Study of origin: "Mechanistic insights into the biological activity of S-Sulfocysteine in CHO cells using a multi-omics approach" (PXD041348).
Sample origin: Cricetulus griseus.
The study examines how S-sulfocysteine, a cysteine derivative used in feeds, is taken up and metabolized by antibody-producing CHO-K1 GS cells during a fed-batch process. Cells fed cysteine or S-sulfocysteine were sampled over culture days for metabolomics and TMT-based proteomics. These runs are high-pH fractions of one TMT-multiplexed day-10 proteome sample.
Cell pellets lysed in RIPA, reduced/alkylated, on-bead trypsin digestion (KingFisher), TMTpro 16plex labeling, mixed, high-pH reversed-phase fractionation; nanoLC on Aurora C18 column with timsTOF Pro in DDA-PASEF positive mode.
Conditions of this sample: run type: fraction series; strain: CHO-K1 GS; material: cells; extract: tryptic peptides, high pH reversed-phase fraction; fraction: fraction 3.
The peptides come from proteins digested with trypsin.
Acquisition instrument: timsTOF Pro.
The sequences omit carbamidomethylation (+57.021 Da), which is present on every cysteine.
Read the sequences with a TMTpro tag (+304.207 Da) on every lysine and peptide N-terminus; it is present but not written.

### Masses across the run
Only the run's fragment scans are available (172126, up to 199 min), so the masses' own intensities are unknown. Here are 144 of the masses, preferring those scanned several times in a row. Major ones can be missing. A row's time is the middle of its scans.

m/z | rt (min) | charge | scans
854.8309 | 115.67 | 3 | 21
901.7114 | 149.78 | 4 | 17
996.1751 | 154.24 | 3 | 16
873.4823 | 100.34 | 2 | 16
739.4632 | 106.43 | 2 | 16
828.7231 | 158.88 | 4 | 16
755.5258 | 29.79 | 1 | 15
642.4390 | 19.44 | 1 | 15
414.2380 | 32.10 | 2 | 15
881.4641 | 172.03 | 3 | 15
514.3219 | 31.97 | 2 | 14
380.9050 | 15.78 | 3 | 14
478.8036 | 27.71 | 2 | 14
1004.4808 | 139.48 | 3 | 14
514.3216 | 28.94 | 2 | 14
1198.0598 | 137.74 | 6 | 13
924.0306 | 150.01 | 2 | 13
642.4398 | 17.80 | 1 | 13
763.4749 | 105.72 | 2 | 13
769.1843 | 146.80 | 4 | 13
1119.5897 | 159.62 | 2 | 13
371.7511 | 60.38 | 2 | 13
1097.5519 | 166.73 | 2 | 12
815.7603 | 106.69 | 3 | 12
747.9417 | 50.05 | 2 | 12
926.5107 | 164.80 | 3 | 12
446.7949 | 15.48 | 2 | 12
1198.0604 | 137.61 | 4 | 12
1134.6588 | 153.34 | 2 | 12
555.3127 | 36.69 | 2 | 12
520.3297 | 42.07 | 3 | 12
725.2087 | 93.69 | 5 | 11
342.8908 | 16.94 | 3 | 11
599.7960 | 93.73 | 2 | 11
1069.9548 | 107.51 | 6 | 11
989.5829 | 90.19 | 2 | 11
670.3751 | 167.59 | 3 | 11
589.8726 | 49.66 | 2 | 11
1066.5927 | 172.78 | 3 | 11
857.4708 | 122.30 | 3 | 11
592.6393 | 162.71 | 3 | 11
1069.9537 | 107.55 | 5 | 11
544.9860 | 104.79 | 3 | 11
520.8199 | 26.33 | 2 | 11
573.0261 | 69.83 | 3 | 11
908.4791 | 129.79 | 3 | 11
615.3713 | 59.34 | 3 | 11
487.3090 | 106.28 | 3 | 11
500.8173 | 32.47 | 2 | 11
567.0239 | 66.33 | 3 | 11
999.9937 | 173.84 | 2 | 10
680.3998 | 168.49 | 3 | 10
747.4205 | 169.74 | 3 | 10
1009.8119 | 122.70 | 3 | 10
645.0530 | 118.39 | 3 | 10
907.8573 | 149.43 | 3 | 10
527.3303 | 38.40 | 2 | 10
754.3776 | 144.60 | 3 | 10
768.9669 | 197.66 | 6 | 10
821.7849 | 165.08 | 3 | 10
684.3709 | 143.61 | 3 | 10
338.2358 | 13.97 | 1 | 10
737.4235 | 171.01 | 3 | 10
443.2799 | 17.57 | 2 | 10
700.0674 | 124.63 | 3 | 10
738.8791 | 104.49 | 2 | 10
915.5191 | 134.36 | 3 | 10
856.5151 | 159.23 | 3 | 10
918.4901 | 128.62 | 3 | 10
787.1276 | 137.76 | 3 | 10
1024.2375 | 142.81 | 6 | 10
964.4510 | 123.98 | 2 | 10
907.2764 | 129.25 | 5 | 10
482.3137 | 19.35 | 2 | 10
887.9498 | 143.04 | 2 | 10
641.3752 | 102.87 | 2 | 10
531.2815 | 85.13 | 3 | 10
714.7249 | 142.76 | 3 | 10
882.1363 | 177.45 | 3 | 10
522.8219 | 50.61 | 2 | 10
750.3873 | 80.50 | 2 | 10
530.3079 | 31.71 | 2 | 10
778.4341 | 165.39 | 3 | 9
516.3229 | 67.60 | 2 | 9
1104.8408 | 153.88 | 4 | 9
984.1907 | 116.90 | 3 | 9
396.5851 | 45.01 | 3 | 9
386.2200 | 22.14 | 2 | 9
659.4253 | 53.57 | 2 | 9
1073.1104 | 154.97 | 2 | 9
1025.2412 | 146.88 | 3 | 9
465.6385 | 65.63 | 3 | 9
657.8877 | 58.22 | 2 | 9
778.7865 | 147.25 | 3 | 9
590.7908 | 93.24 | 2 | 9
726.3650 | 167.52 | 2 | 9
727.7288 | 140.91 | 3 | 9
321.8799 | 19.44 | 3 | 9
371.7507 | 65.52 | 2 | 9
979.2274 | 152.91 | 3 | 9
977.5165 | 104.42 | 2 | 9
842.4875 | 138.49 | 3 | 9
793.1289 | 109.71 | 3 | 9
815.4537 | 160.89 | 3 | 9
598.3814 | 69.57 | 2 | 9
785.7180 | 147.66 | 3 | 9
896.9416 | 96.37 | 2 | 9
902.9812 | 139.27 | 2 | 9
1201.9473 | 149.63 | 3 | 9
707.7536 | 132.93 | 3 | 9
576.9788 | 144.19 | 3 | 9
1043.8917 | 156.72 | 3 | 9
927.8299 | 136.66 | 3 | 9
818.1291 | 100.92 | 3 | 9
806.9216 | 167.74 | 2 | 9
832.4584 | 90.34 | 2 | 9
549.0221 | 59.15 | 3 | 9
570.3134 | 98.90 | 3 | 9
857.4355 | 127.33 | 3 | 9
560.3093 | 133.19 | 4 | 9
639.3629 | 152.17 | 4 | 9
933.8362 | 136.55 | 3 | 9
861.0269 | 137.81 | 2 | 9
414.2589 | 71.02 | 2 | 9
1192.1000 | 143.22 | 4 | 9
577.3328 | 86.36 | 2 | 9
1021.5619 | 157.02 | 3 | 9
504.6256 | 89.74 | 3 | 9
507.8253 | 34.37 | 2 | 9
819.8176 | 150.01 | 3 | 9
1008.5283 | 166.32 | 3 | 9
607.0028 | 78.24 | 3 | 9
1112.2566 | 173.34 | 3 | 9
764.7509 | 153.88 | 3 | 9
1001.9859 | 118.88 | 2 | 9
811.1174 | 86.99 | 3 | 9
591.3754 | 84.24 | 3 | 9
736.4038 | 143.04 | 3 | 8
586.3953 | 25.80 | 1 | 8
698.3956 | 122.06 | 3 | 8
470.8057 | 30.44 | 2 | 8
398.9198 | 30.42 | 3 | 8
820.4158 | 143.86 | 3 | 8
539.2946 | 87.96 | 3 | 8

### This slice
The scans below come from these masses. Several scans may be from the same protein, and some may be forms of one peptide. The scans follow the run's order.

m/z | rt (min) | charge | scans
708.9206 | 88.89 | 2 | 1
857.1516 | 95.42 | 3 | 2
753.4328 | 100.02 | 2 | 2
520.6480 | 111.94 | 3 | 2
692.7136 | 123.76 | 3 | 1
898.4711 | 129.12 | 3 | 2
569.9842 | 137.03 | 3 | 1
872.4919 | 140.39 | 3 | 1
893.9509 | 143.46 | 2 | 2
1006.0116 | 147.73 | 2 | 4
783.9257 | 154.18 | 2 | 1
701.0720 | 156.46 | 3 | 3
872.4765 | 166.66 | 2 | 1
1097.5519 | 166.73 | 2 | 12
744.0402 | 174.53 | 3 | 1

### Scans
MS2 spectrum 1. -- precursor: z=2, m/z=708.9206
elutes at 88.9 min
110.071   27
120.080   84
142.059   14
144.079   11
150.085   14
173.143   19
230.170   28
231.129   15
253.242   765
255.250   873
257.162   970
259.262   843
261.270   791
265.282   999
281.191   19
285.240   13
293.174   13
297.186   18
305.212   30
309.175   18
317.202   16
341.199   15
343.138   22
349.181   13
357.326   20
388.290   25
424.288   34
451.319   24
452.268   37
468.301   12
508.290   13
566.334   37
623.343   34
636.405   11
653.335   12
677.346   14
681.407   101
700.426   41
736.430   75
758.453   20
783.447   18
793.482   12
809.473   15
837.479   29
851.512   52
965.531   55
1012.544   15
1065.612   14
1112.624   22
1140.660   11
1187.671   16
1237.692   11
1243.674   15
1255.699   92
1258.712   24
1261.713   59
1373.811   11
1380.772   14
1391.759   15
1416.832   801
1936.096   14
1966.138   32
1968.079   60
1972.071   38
Fragment assignments: 451.319 is y1 +K, 681.407 is y3 +TE, 851.512 is y5 +GI, 623.343 is b3 +FNG, 736.430 is b4 +I, 837.479 is b5 +T, 424.288 is a1, 1416.832 is prec, 120.080 is imm F, 305.212 is whole tag
Candidate peptides:
- FNGITEK	highly likely
From: Ubiquitin carboxyl-terminal hydrolase 39 (Usp39, G3HPY5)

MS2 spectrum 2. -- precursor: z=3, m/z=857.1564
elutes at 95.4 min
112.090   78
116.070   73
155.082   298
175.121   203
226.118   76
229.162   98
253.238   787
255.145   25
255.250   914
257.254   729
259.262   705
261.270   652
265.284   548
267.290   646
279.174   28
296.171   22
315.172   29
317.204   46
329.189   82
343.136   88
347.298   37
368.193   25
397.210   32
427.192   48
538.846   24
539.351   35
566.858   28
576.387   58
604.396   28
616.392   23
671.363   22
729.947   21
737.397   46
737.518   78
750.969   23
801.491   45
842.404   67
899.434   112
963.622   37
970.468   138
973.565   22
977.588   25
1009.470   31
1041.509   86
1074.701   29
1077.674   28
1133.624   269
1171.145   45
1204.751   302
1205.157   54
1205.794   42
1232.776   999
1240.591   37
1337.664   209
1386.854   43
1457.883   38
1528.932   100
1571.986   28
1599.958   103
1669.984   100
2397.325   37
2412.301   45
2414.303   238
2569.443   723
Fragment assignments: 175.121 is y1 +R, 329.189 is y3 +GP, 842.404 is y10, 899.434 is y11 +G, 970.468 is y12 +A, 1041.509 is y13 +A, 1240.591 is y16 +GAA, 1337.664 is y17 +P, 737.518 is b1 +K, 963.622 is b3 +PE, 538.846 is b4^2 +L, 1232.776 is b6 +GV, 1386.854 is b8 +PG, 1457.883 is b9 +A, 1528.932 is b10 +A, 1599.958 is b11 +A, 255.145 is y2-NH3, 427.192 is y4-NH3, 226.118 is PGA internal, 368.193 is PGAAA internal, 397.210 is PELG internal
Candidate peptides:
- KPELGVPGAAAAGGGGGGLDGPR	highly likely
From: PAN2-PAN3 deadenylation complex subunit PAN3 (PAN3, A0A8C2N494)

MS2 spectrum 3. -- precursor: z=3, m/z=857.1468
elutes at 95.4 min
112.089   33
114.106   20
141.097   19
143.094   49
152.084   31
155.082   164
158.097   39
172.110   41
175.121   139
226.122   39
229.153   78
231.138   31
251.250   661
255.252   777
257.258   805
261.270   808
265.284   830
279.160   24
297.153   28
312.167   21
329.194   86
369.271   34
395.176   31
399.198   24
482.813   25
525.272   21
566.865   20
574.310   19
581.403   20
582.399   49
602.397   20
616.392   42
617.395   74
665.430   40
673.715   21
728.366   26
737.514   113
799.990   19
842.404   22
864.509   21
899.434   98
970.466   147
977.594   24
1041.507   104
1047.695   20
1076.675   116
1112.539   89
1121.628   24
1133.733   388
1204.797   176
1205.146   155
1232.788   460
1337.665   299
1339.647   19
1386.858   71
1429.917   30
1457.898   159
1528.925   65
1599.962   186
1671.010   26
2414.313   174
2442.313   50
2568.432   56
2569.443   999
The same precursor as scan 2 and at about the same time. Shared peaks include that scan's b11, y1, y3, y10, y11, y12, y13 and y17.
Fragment assignments: 175.121 is y1 +R, 329.194 is y3 +GP, 279.160 is y5^2 +LD, 728.366 is y8 +GGG, 842.404 is y10 +GG, 899.434 is y11 +G, 970.466 is y12 +A, 1041.507 is y13 +A, 1112.539 is y14 +A, 1337.665 is y17 +PGA, 737.514 is b1 +K, 1076.675 is b4 +PEL, 1133.733 is b5 +G, 1232.788 is b6 +V, 665.430 is b7^2 +P, 1386.858 is b8 +G, 1457.898 is b9 +A, 1528.925 is b10 +A, 1599.962 is b11 +A, 1671.010 is b12 +A, 864.509 is b13^2 +G, 312.167 is y3-NH3, 1204.797 is a6, 2569.443 is prec, 297.153 is PGAA internal
Candidate peptides:
- KPELGVPGAAAAGGGGGGLDGPR	almost certain
From: PAN2-PAN3 deadenylation complex subunit PAN3 (PAN3, A0A8C2N494)

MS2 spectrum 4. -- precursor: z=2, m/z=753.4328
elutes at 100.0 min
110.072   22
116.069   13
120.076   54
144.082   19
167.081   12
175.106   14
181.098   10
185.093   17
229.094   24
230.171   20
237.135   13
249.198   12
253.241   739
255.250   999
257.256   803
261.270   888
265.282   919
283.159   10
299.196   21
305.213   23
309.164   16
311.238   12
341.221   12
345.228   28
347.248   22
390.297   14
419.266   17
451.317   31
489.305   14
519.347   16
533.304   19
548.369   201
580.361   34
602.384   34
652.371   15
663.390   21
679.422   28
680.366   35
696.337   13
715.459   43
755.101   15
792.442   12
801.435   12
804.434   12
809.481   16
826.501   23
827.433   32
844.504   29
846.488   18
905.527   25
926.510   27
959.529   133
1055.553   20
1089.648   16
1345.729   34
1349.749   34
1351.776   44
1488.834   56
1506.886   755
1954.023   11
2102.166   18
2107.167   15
Fragment assignments: 451.317 is y1 +K, 580.361 is y2 +E, 679.422 is y3 +V, 826.501 is y4 +F, 533.304 is b2 +NN, 680.366 is b3 +F, 827.433 is b4 +F, 926.510 is b5 +V, 1055.553 is b6 +E, 809.481 is y4-NH3, 652.371 is a3, 305.213 is whole tag
Candidate peptides:
- NNFFVEK	highly likely
From: Ubiquitin carboxyl-terminal hydrolase 39 (Usp39, G3HPY5)

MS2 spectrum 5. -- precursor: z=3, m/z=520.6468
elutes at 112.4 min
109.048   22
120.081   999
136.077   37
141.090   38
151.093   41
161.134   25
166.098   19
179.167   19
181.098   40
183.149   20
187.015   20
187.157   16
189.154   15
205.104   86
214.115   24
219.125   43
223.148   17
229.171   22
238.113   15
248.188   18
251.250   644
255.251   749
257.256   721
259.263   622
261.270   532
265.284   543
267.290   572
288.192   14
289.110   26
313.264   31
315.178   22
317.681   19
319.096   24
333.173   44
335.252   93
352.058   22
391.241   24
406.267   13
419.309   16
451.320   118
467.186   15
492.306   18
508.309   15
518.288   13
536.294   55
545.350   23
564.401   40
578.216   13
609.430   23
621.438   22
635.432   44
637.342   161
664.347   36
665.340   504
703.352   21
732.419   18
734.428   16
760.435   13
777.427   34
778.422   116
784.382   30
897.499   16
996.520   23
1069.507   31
Fragment assignments: 451.320 is y1 +K, 564.401 is y2 +I, 635.432 is y3 +A, 536.294 is b3 +SSG, 665.340 is b4 +E, 778.422 is b5 +L, 996.520 is b7 +FA, 518.288 is b3-H2O, 508.309 is a3, 637.342 is a4, 120.081 is imm F
Candidate peptides:
- SSGELFAIK	almost certain
From: Serine/threonine-protein kinase N1 (I79_008389, G3HD16)

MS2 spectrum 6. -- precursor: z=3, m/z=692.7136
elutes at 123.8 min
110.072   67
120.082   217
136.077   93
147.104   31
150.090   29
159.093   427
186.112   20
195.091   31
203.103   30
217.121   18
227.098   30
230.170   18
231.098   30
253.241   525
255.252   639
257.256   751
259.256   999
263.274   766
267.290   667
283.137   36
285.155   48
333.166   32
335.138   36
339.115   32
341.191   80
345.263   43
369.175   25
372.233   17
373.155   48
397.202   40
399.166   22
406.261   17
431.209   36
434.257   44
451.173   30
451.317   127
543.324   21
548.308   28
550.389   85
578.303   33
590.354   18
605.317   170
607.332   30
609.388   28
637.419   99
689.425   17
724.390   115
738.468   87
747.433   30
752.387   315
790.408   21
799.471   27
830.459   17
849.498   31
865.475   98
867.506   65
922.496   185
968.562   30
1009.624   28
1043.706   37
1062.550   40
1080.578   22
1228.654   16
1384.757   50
Fragment assignments: 451.317 is y1 +K, 550.389 is y2 +V, 637.419 is y3 +S, 738.468 is y4 +T, 867.506 is y5 +E, 968.562 is y6 +T, 434.257 is b1 +E, 548.308 is b2 +N, 605.317 is b3 +G, 752.387 is b4 +F, 865.475 is b5 +I, 922.496 is b6 +G, 849.498 is y5-H2O, 406.261 is a1, 724.390 is a4, 120.082 is imm F, 159.093 is imm W
Candidate peptides:
- ENGFIGWTETSVK	almost certain
From: Ras-related protein Rab (Rab29, A0A3L7HKW6)

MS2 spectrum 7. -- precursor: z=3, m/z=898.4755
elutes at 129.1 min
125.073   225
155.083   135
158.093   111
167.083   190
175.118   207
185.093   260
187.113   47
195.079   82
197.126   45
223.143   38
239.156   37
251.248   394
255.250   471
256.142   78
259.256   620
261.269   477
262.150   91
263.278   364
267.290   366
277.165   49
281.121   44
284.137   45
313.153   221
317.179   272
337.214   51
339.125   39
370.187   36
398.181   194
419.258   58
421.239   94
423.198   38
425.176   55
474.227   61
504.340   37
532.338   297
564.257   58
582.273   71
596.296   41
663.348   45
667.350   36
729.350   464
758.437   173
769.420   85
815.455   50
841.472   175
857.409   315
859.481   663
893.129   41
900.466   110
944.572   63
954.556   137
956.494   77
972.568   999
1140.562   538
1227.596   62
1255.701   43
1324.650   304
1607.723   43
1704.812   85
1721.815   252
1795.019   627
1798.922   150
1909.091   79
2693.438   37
Fragment assignments: 175.118 is y1 +R, 262.150 is y2 +S, 474.227 is y4 +PD, 729.350 is y7 +PGT, 857.409 is y9 +GA, 956.494 is y10 +V, 1140.562 is y12 +PS, 1227.596 is y13 +S, 1324.650 is y14 +P, 1721.815 is y17 +PWN, 419.258 is b1 +N, 532.338 is b2 +L, 758.437 is b4 +PE, 859.481 is b5 +T, 972.568 is b6 +I, 1255.701 is b8 +PW, 158.093 is y1-NH3, 1607.723 is y16-NH3, 1704.812 is y17-NH3, 841.472 is b5-H2O, 954.556 is b6-H2O, 504.340 is a2, 944.572 is a6, 155.083 is PG internal, 167.083 is PS-H2O internal, 185.093 is PS internal, 256.142 is PW-CO internal, 284.137 is PW internal, 398.181 is PWN internal
Candidate peptides:
- NLPETIPWNPSPSVGAPGTPDSR	highly likely
From: Serine/threonine-protein kinase N1 (I79_008389, G3HD16)

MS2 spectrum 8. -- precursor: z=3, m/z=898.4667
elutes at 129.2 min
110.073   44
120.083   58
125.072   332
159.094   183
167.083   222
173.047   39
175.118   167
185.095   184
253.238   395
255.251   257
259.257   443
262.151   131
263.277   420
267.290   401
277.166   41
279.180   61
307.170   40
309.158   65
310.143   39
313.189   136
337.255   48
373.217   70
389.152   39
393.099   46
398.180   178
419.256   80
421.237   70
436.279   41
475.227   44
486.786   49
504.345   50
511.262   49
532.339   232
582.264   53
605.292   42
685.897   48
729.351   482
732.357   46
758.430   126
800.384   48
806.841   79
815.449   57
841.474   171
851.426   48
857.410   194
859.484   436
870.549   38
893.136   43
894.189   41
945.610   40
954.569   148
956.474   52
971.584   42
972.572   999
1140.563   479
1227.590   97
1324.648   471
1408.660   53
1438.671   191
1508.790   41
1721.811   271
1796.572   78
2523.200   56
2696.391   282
The same precursor as scan 7 and at about the same time. Shared peaks include that scan's y2, y7, y9, y10, y12, y13, y14 and y17.
Fragment assignments: 175.118 is y1 +R, 262.151 is y2 +S, 729.351 is y7, 800.384 is y8 +A, 857.410 is y9 +G, 956.474 is y10 +V, 1140.563 is y12 +PS, 1227.590 is y13 +S, 1324.648 is y14 +P, 1438.671 is y15 +N, 1721.811 is y17 +PW, 419.256 is b1 +N, 532.339 is b2 +L, 758.430 is b4 +PE, 859.484 is b5 +T, 972.572 is b6 +I, 605.292 is y13-H2O^2, 841.474 is b5-H2O, 954.569 is b6-H2O, 504.345 is a2, 398.180 is PWN internal, 511.262 is IPWN internal, 582.264 is PWNPS internal, 159.094 is imm W
Candidate peptides:
- NLPETIPWNPSPSVGAPGTPDSR	almost certain
From: Serine/threonine-protein kinase N1 (I79_008389, G3HD16)

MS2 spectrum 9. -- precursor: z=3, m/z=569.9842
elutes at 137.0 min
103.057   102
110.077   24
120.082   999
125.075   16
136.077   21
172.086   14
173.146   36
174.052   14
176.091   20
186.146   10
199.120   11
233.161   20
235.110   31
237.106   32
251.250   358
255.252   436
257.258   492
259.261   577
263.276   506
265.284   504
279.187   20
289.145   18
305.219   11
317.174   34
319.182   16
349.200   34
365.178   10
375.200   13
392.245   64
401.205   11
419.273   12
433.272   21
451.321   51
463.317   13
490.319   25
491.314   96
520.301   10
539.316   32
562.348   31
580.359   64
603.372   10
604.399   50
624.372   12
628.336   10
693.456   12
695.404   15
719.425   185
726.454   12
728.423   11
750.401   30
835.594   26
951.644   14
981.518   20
Fragment assignments: 451.321 is y1 +K, 580.359 is y2 +E, 392.245 is b1 +S, 491.314 is b2 +V, 604.399 is b3 +L, 719.425 is b4 +D, 981.518 is b6 +FD, 562.348 is y2-H2O, 463.317 is a2, 120.082 is imm F
Candidate peptides:
- SVLDFDFEK	almost certain
From: Ubiquitin carboxyl-terminal hydrolase 39 (Usp39, G3HPY5)

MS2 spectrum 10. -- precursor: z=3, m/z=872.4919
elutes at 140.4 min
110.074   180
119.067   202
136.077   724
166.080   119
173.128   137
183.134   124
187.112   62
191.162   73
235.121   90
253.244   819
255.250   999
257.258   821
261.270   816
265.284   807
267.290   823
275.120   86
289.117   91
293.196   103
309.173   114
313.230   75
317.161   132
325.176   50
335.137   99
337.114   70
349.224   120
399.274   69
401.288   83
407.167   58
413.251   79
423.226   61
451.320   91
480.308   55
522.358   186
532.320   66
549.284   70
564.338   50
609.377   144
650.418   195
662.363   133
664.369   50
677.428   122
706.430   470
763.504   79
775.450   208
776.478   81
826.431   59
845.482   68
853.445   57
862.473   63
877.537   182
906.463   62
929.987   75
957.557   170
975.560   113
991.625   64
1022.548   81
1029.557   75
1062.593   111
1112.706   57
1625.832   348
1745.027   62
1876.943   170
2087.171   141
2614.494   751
Fragment assignments: 451.320 is y1 +K, 522.358 is y2 +A, 650.418 is y3 +Q, 763.504 is y4 +L, 877.537 is y5 +N, 549.284 is b2 +ED, 662.363 is b3 +I, 775.450 is b4 +I, 862.473 is b5 +S, 975.560 is b6 +L, 1062.593 is b7 +S, 1625.832 is b12, 957.557 is b6-H2O, 335.137 is GNY internal, 136.077 is imm Y
Candidate peptides:
- EDIISLSTQGNYINLQAK	almost certain
From: Ras-related protein Rab (Rab29, A0A3L7HKW6)

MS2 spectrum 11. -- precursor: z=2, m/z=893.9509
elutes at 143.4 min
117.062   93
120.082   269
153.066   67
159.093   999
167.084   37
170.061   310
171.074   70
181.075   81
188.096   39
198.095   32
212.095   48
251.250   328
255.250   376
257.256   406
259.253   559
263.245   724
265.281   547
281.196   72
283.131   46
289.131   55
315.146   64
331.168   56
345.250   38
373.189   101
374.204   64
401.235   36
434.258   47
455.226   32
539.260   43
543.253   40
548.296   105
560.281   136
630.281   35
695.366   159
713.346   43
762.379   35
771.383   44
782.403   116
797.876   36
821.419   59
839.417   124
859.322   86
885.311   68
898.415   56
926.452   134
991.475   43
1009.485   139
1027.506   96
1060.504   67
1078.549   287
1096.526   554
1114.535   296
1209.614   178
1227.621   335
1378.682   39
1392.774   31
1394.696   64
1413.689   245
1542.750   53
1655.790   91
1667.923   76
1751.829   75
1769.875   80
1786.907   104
Fragment assignments: 374.204 is y3 +QNI, 560.281 is y4 +W, 434.258 is b1 +E, 548.296 is b2 +N, 695.366 is b3 +F, 782.403 is b4 +S, 839.417 is b5 +G, 926.452 is b6 +S, 1027.506 is b7 +T, 1114.535 is b8 +S, 1227.621 is b9 +L, 1413.689 is b10 +W, 1655.790 is b12 +QN, 543.253 is y4-NH3, 821.419 is b5-H2O, 1009.485 is b7-H2O, 1096.526 is b8-H2O, 1209.614 is b9-H2O, 315.146 is WQ internal, 120.082 is imm F, 159.093 is imm W
Candidate peptides:
- ENFSGSTSLWQNI	almost certain
From: calcium/calmodulin-dependent protein kinase (LOC100752268, A0A8C2ME85)

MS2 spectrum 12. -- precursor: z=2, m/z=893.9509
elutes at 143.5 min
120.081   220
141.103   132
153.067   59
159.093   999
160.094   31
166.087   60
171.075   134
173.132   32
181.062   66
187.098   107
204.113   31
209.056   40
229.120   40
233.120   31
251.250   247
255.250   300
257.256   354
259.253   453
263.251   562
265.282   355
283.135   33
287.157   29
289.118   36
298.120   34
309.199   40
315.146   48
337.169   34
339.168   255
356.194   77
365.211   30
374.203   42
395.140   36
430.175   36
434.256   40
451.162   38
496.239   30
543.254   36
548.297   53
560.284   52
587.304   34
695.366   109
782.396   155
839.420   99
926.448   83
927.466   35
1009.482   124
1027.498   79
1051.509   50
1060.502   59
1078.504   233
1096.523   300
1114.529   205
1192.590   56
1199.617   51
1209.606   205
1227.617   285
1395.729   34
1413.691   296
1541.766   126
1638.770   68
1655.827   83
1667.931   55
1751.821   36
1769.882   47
The same precursor as scan 11 and at about the same time. Shared peaks include that scan's b5, b6, b7, b8, b9, b10, y3 and y4.
Fragment assignments: 374.203 is y3 +QNI, 560.284 is y4 +W, 434.256 is b1 +E, 548.297 is b2 +N, 695.366 is b3 +F, 782.396 is b4 +S, 839.420 is b5 +G, 926.448 is b6 +S, 1027.498 is b7 +T, 1114.529 is b8 +S, 1227.617 is b9 +L, 1413.691 is b10 +W, 1541.766 is b11 +Q, 229.120 is y2-NH3, 356.194 is y3-H2O, 543.254 is y4-NH3, 1009.482 is b7-H2O, 1096.523 is b8-H2O, 1209.606 is b9-H2O, 1638.770 is b12-NH3, 1199.617 is a9, 315.146 is WQ internal, 120.081 is imm F, 159.093 is imm W
Candidate peptides:
- ENFSGSTSLWQNI	almost certain
From: calcium/calmodulin-dependent protein kinase (LOC100752268, A0A8C2ME85)

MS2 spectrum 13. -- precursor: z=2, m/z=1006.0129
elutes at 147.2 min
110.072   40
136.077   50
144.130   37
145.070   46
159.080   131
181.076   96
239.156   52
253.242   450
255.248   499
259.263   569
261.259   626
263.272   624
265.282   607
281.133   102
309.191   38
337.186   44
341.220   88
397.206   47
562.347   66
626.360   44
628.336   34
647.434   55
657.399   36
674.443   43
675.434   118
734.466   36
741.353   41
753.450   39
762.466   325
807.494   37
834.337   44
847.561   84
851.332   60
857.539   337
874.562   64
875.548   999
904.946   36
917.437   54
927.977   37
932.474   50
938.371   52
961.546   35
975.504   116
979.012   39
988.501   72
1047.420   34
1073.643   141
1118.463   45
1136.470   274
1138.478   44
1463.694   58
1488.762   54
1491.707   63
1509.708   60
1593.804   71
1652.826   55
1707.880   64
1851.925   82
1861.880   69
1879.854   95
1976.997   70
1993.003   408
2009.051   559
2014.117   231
Fragment assignments: no assignments
Candidate peptides: no reliable match

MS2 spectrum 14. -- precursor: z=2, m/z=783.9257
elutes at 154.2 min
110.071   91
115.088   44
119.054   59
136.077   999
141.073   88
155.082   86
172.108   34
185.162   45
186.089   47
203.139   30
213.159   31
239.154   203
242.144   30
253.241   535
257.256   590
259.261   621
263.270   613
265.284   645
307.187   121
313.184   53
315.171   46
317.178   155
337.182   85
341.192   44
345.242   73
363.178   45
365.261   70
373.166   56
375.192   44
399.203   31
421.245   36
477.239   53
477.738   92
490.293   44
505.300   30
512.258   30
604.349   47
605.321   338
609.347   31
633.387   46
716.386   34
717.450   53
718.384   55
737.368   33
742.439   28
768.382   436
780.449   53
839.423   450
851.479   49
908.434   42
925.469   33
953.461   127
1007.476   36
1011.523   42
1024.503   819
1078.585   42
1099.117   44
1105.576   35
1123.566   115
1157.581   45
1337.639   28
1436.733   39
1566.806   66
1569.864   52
Fragment assignments: 203.139 is y2 +AL, 490.293 is b2 +AN, 605.321 is b3 +D, 768.382 is b4 +Y, 839.423 is b5 +A, 953.461 is b6 +N, 1024.503 is b7 +A, 1123.566 is b8 +V, 313.184 is y3-H2O, 1007.476 is b7-NH3, 925.469 is a6, 136.077 is imm Y
Candidate peptides:
- ANDYANAVLQAL	almost certain
From: Ubiquitin carboxyl-terminal hydrolase 39 (Usp39, G3HPY5)

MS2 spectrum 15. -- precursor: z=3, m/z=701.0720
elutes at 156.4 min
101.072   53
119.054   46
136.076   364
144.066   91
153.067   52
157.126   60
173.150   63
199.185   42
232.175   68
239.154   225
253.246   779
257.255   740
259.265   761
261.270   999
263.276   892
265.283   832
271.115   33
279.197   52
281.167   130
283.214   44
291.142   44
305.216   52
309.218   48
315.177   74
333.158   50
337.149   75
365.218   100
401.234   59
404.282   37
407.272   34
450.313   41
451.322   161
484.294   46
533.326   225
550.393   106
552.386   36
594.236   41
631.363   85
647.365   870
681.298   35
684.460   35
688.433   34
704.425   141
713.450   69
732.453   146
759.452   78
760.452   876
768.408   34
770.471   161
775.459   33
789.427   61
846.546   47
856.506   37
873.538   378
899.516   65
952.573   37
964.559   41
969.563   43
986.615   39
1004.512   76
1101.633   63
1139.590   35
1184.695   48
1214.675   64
Fragment assignments: 451.322 is y1 +K, 550.393 is y2 +V, 713.450 is y3 +Y, 770.471 is y4 +G, 899.516 is y5 +E, 533.326 is b2 +LD, 647.365 is b3 +N, 760.452 is b4 +L, 873.538 is b5 +L, 986.615 is b6 +L, 1101.633 is b7 +D, 856.506 is b5-NH3, 1184.695 is b8-H2O, 732.453 is a4, 136.076 is imm Y, 305.216 is whole tag
Candidate peptides:
- LDNLLLDTEGYVK	almost certain
From: Serine/threonine-protein kinase N1 (I79_008389, G3HD16)

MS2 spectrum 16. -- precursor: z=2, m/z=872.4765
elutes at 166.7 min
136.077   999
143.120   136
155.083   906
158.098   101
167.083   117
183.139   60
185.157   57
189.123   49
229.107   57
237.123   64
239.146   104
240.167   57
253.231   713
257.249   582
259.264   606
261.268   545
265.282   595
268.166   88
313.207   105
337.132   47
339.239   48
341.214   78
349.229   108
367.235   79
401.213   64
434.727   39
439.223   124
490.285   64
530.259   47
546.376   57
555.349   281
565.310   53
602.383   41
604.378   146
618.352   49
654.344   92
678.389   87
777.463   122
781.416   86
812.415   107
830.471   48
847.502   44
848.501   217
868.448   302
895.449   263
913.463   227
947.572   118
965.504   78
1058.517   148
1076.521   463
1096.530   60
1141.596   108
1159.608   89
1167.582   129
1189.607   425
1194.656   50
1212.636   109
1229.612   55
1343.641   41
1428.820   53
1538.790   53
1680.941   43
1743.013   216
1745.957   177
Fragment assignments: 189.123 is y2 +GL, 555.349 is y6, 654.344 is b3 +AYD, 812.415 is b5 +GT, 913.463 is b6 +T, 1076.521 is b7 +Y, 1189.607 is b8 +L, 895.449 is b6-H2O, 1058.517 is b7-H2O, 268.166 is LPG internal, 367.235 is PGIV internal, 136.077 is imm Y
Candidate peptides:
- AYDGTTYLPGIVGL	more likely than not
From: Ubiquitin carboxyl-terminal hydrolase 39 (Usp39, G3HPY5), if the peptide is right

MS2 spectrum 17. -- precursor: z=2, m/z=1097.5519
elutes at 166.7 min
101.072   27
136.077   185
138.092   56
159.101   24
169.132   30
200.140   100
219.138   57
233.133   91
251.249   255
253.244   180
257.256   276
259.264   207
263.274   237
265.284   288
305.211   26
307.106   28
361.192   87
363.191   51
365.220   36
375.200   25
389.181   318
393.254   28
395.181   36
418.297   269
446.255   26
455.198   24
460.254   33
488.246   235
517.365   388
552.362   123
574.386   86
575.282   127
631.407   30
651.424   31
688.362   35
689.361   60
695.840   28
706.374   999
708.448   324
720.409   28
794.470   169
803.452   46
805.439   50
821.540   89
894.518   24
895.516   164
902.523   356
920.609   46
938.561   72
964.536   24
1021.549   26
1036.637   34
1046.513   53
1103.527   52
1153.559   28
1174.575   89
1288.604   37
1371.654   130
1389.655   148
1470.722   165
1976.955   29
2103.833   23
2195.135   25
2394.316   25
Fragment assignments: no assignments
Candidate peptides: unidentified

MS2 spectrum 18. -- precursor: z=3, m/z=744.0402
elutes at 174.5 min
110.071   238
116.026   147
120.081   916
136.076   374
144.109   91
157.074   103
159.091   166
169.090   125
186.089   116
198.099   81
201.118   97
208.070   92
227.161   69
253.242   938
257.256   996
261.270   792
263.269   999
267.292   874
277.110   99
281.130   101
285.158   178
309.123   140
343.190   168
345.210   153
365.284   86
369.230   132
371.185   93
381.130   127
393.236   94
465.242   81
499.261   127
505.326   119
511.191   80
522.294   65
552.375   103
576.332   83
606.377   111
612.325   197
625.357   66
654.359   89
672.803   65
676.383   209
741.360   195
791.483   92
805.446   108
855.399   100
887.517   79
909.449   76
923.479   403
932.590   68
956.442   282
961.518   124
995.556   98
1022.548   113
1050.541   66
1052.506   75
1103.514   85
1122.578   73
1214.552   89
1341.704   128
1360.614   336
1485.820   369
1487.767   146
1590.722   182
Fragment assignments: 465.242 is b1 +C, 612.325 is b2 +F, 741.360 is b3 +E, 855.399 is b4 +N, 956.442 is b5 +T, 1103.514 is b6 +F, 1360.614 is b8 +QE, 1214.552 is b7-NH3, 120.081 is imm F
Candidate peptides:
- CFENTFQELIAAANGQL	highly likely
From: PAN2-PAN3 deadenylation complex subunit PAN3 (PAN3, A0A8C2N494)

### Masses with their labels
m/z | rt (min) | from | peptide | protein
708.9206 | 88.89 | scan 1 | FNGITEK | Usp39
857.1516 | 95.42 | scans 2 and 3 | KPELGVPGAAAAGGGGGGLDGPR | PAN3
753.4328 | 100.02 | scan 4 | NNFFVEK | Usp39
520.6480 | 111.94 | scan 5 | SSGELFAIK | Serine/threonine-protein kinase N1 (G3HD16)
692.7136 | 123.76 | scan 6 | ENGFIGWTETSVK | Rab29
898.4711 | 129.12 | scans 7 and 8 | NLPETIPWNPSPSVGAPGTPDSR | Serine/threonine-protein kinase N1 (G3HD16)
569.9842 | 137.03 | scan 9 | SVLDFDFEK | Usp39
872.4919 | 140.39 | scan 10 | EDIISLSTQGNYINLQAK | Rab29
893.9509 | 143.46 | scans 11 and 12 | ENFSGSTSLWQNI | calcium/calmodulin-dependent protein kinase (A0A8C2ME85)
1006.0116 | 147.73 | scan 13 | unknown | -
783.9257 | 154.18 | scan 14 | ANDYANAVLQAL | Usp39
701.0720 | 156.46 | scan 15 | LDNLLLDTEGYVK | Serine/threonine-protein kinase N1 (G3HD16)
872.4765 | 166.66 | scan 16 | AYDGTTYLPGIVGL (uncertain) | Usp39, if the peptide is right
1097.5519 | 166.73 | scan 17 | unknown | -
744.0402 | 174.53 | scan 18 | CFENTFQELIAAANGQL | PAN3

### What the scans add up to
- Scans 1, 4, 9 and 14: 4 peptides of Ubiquitin carboxyl-terminal hydrolase 39 (Usp39, G3HPY5). These scans cover residues 113-121, 231-242, 421-427 and 459-465 of its 564 residues. Scan 16 may belong here too.
- Scans 2, 3 and 18: 2 peptides of PAN2-PAN3 deadenylation complex subunit PAN3 (PAN3, A0A8C2N494). These scans cover residues 118-140 and 870-886 of its 886 residues.
- Scans 5, 7, 8 and 15: 3 peptides of Serine/threonine-protein kinase N1 (I79_008389, G3HD16). These scans cover residues 1040-1062, 1329-1337 and 1460-1472 of its 1696 residues.
- Scans 6 and 10: 2 peptides of Ras-related protein Rab (Rab29, A0A3L7HKW6). These scans cover residues 145-157 and 179-196 of its 204 residues.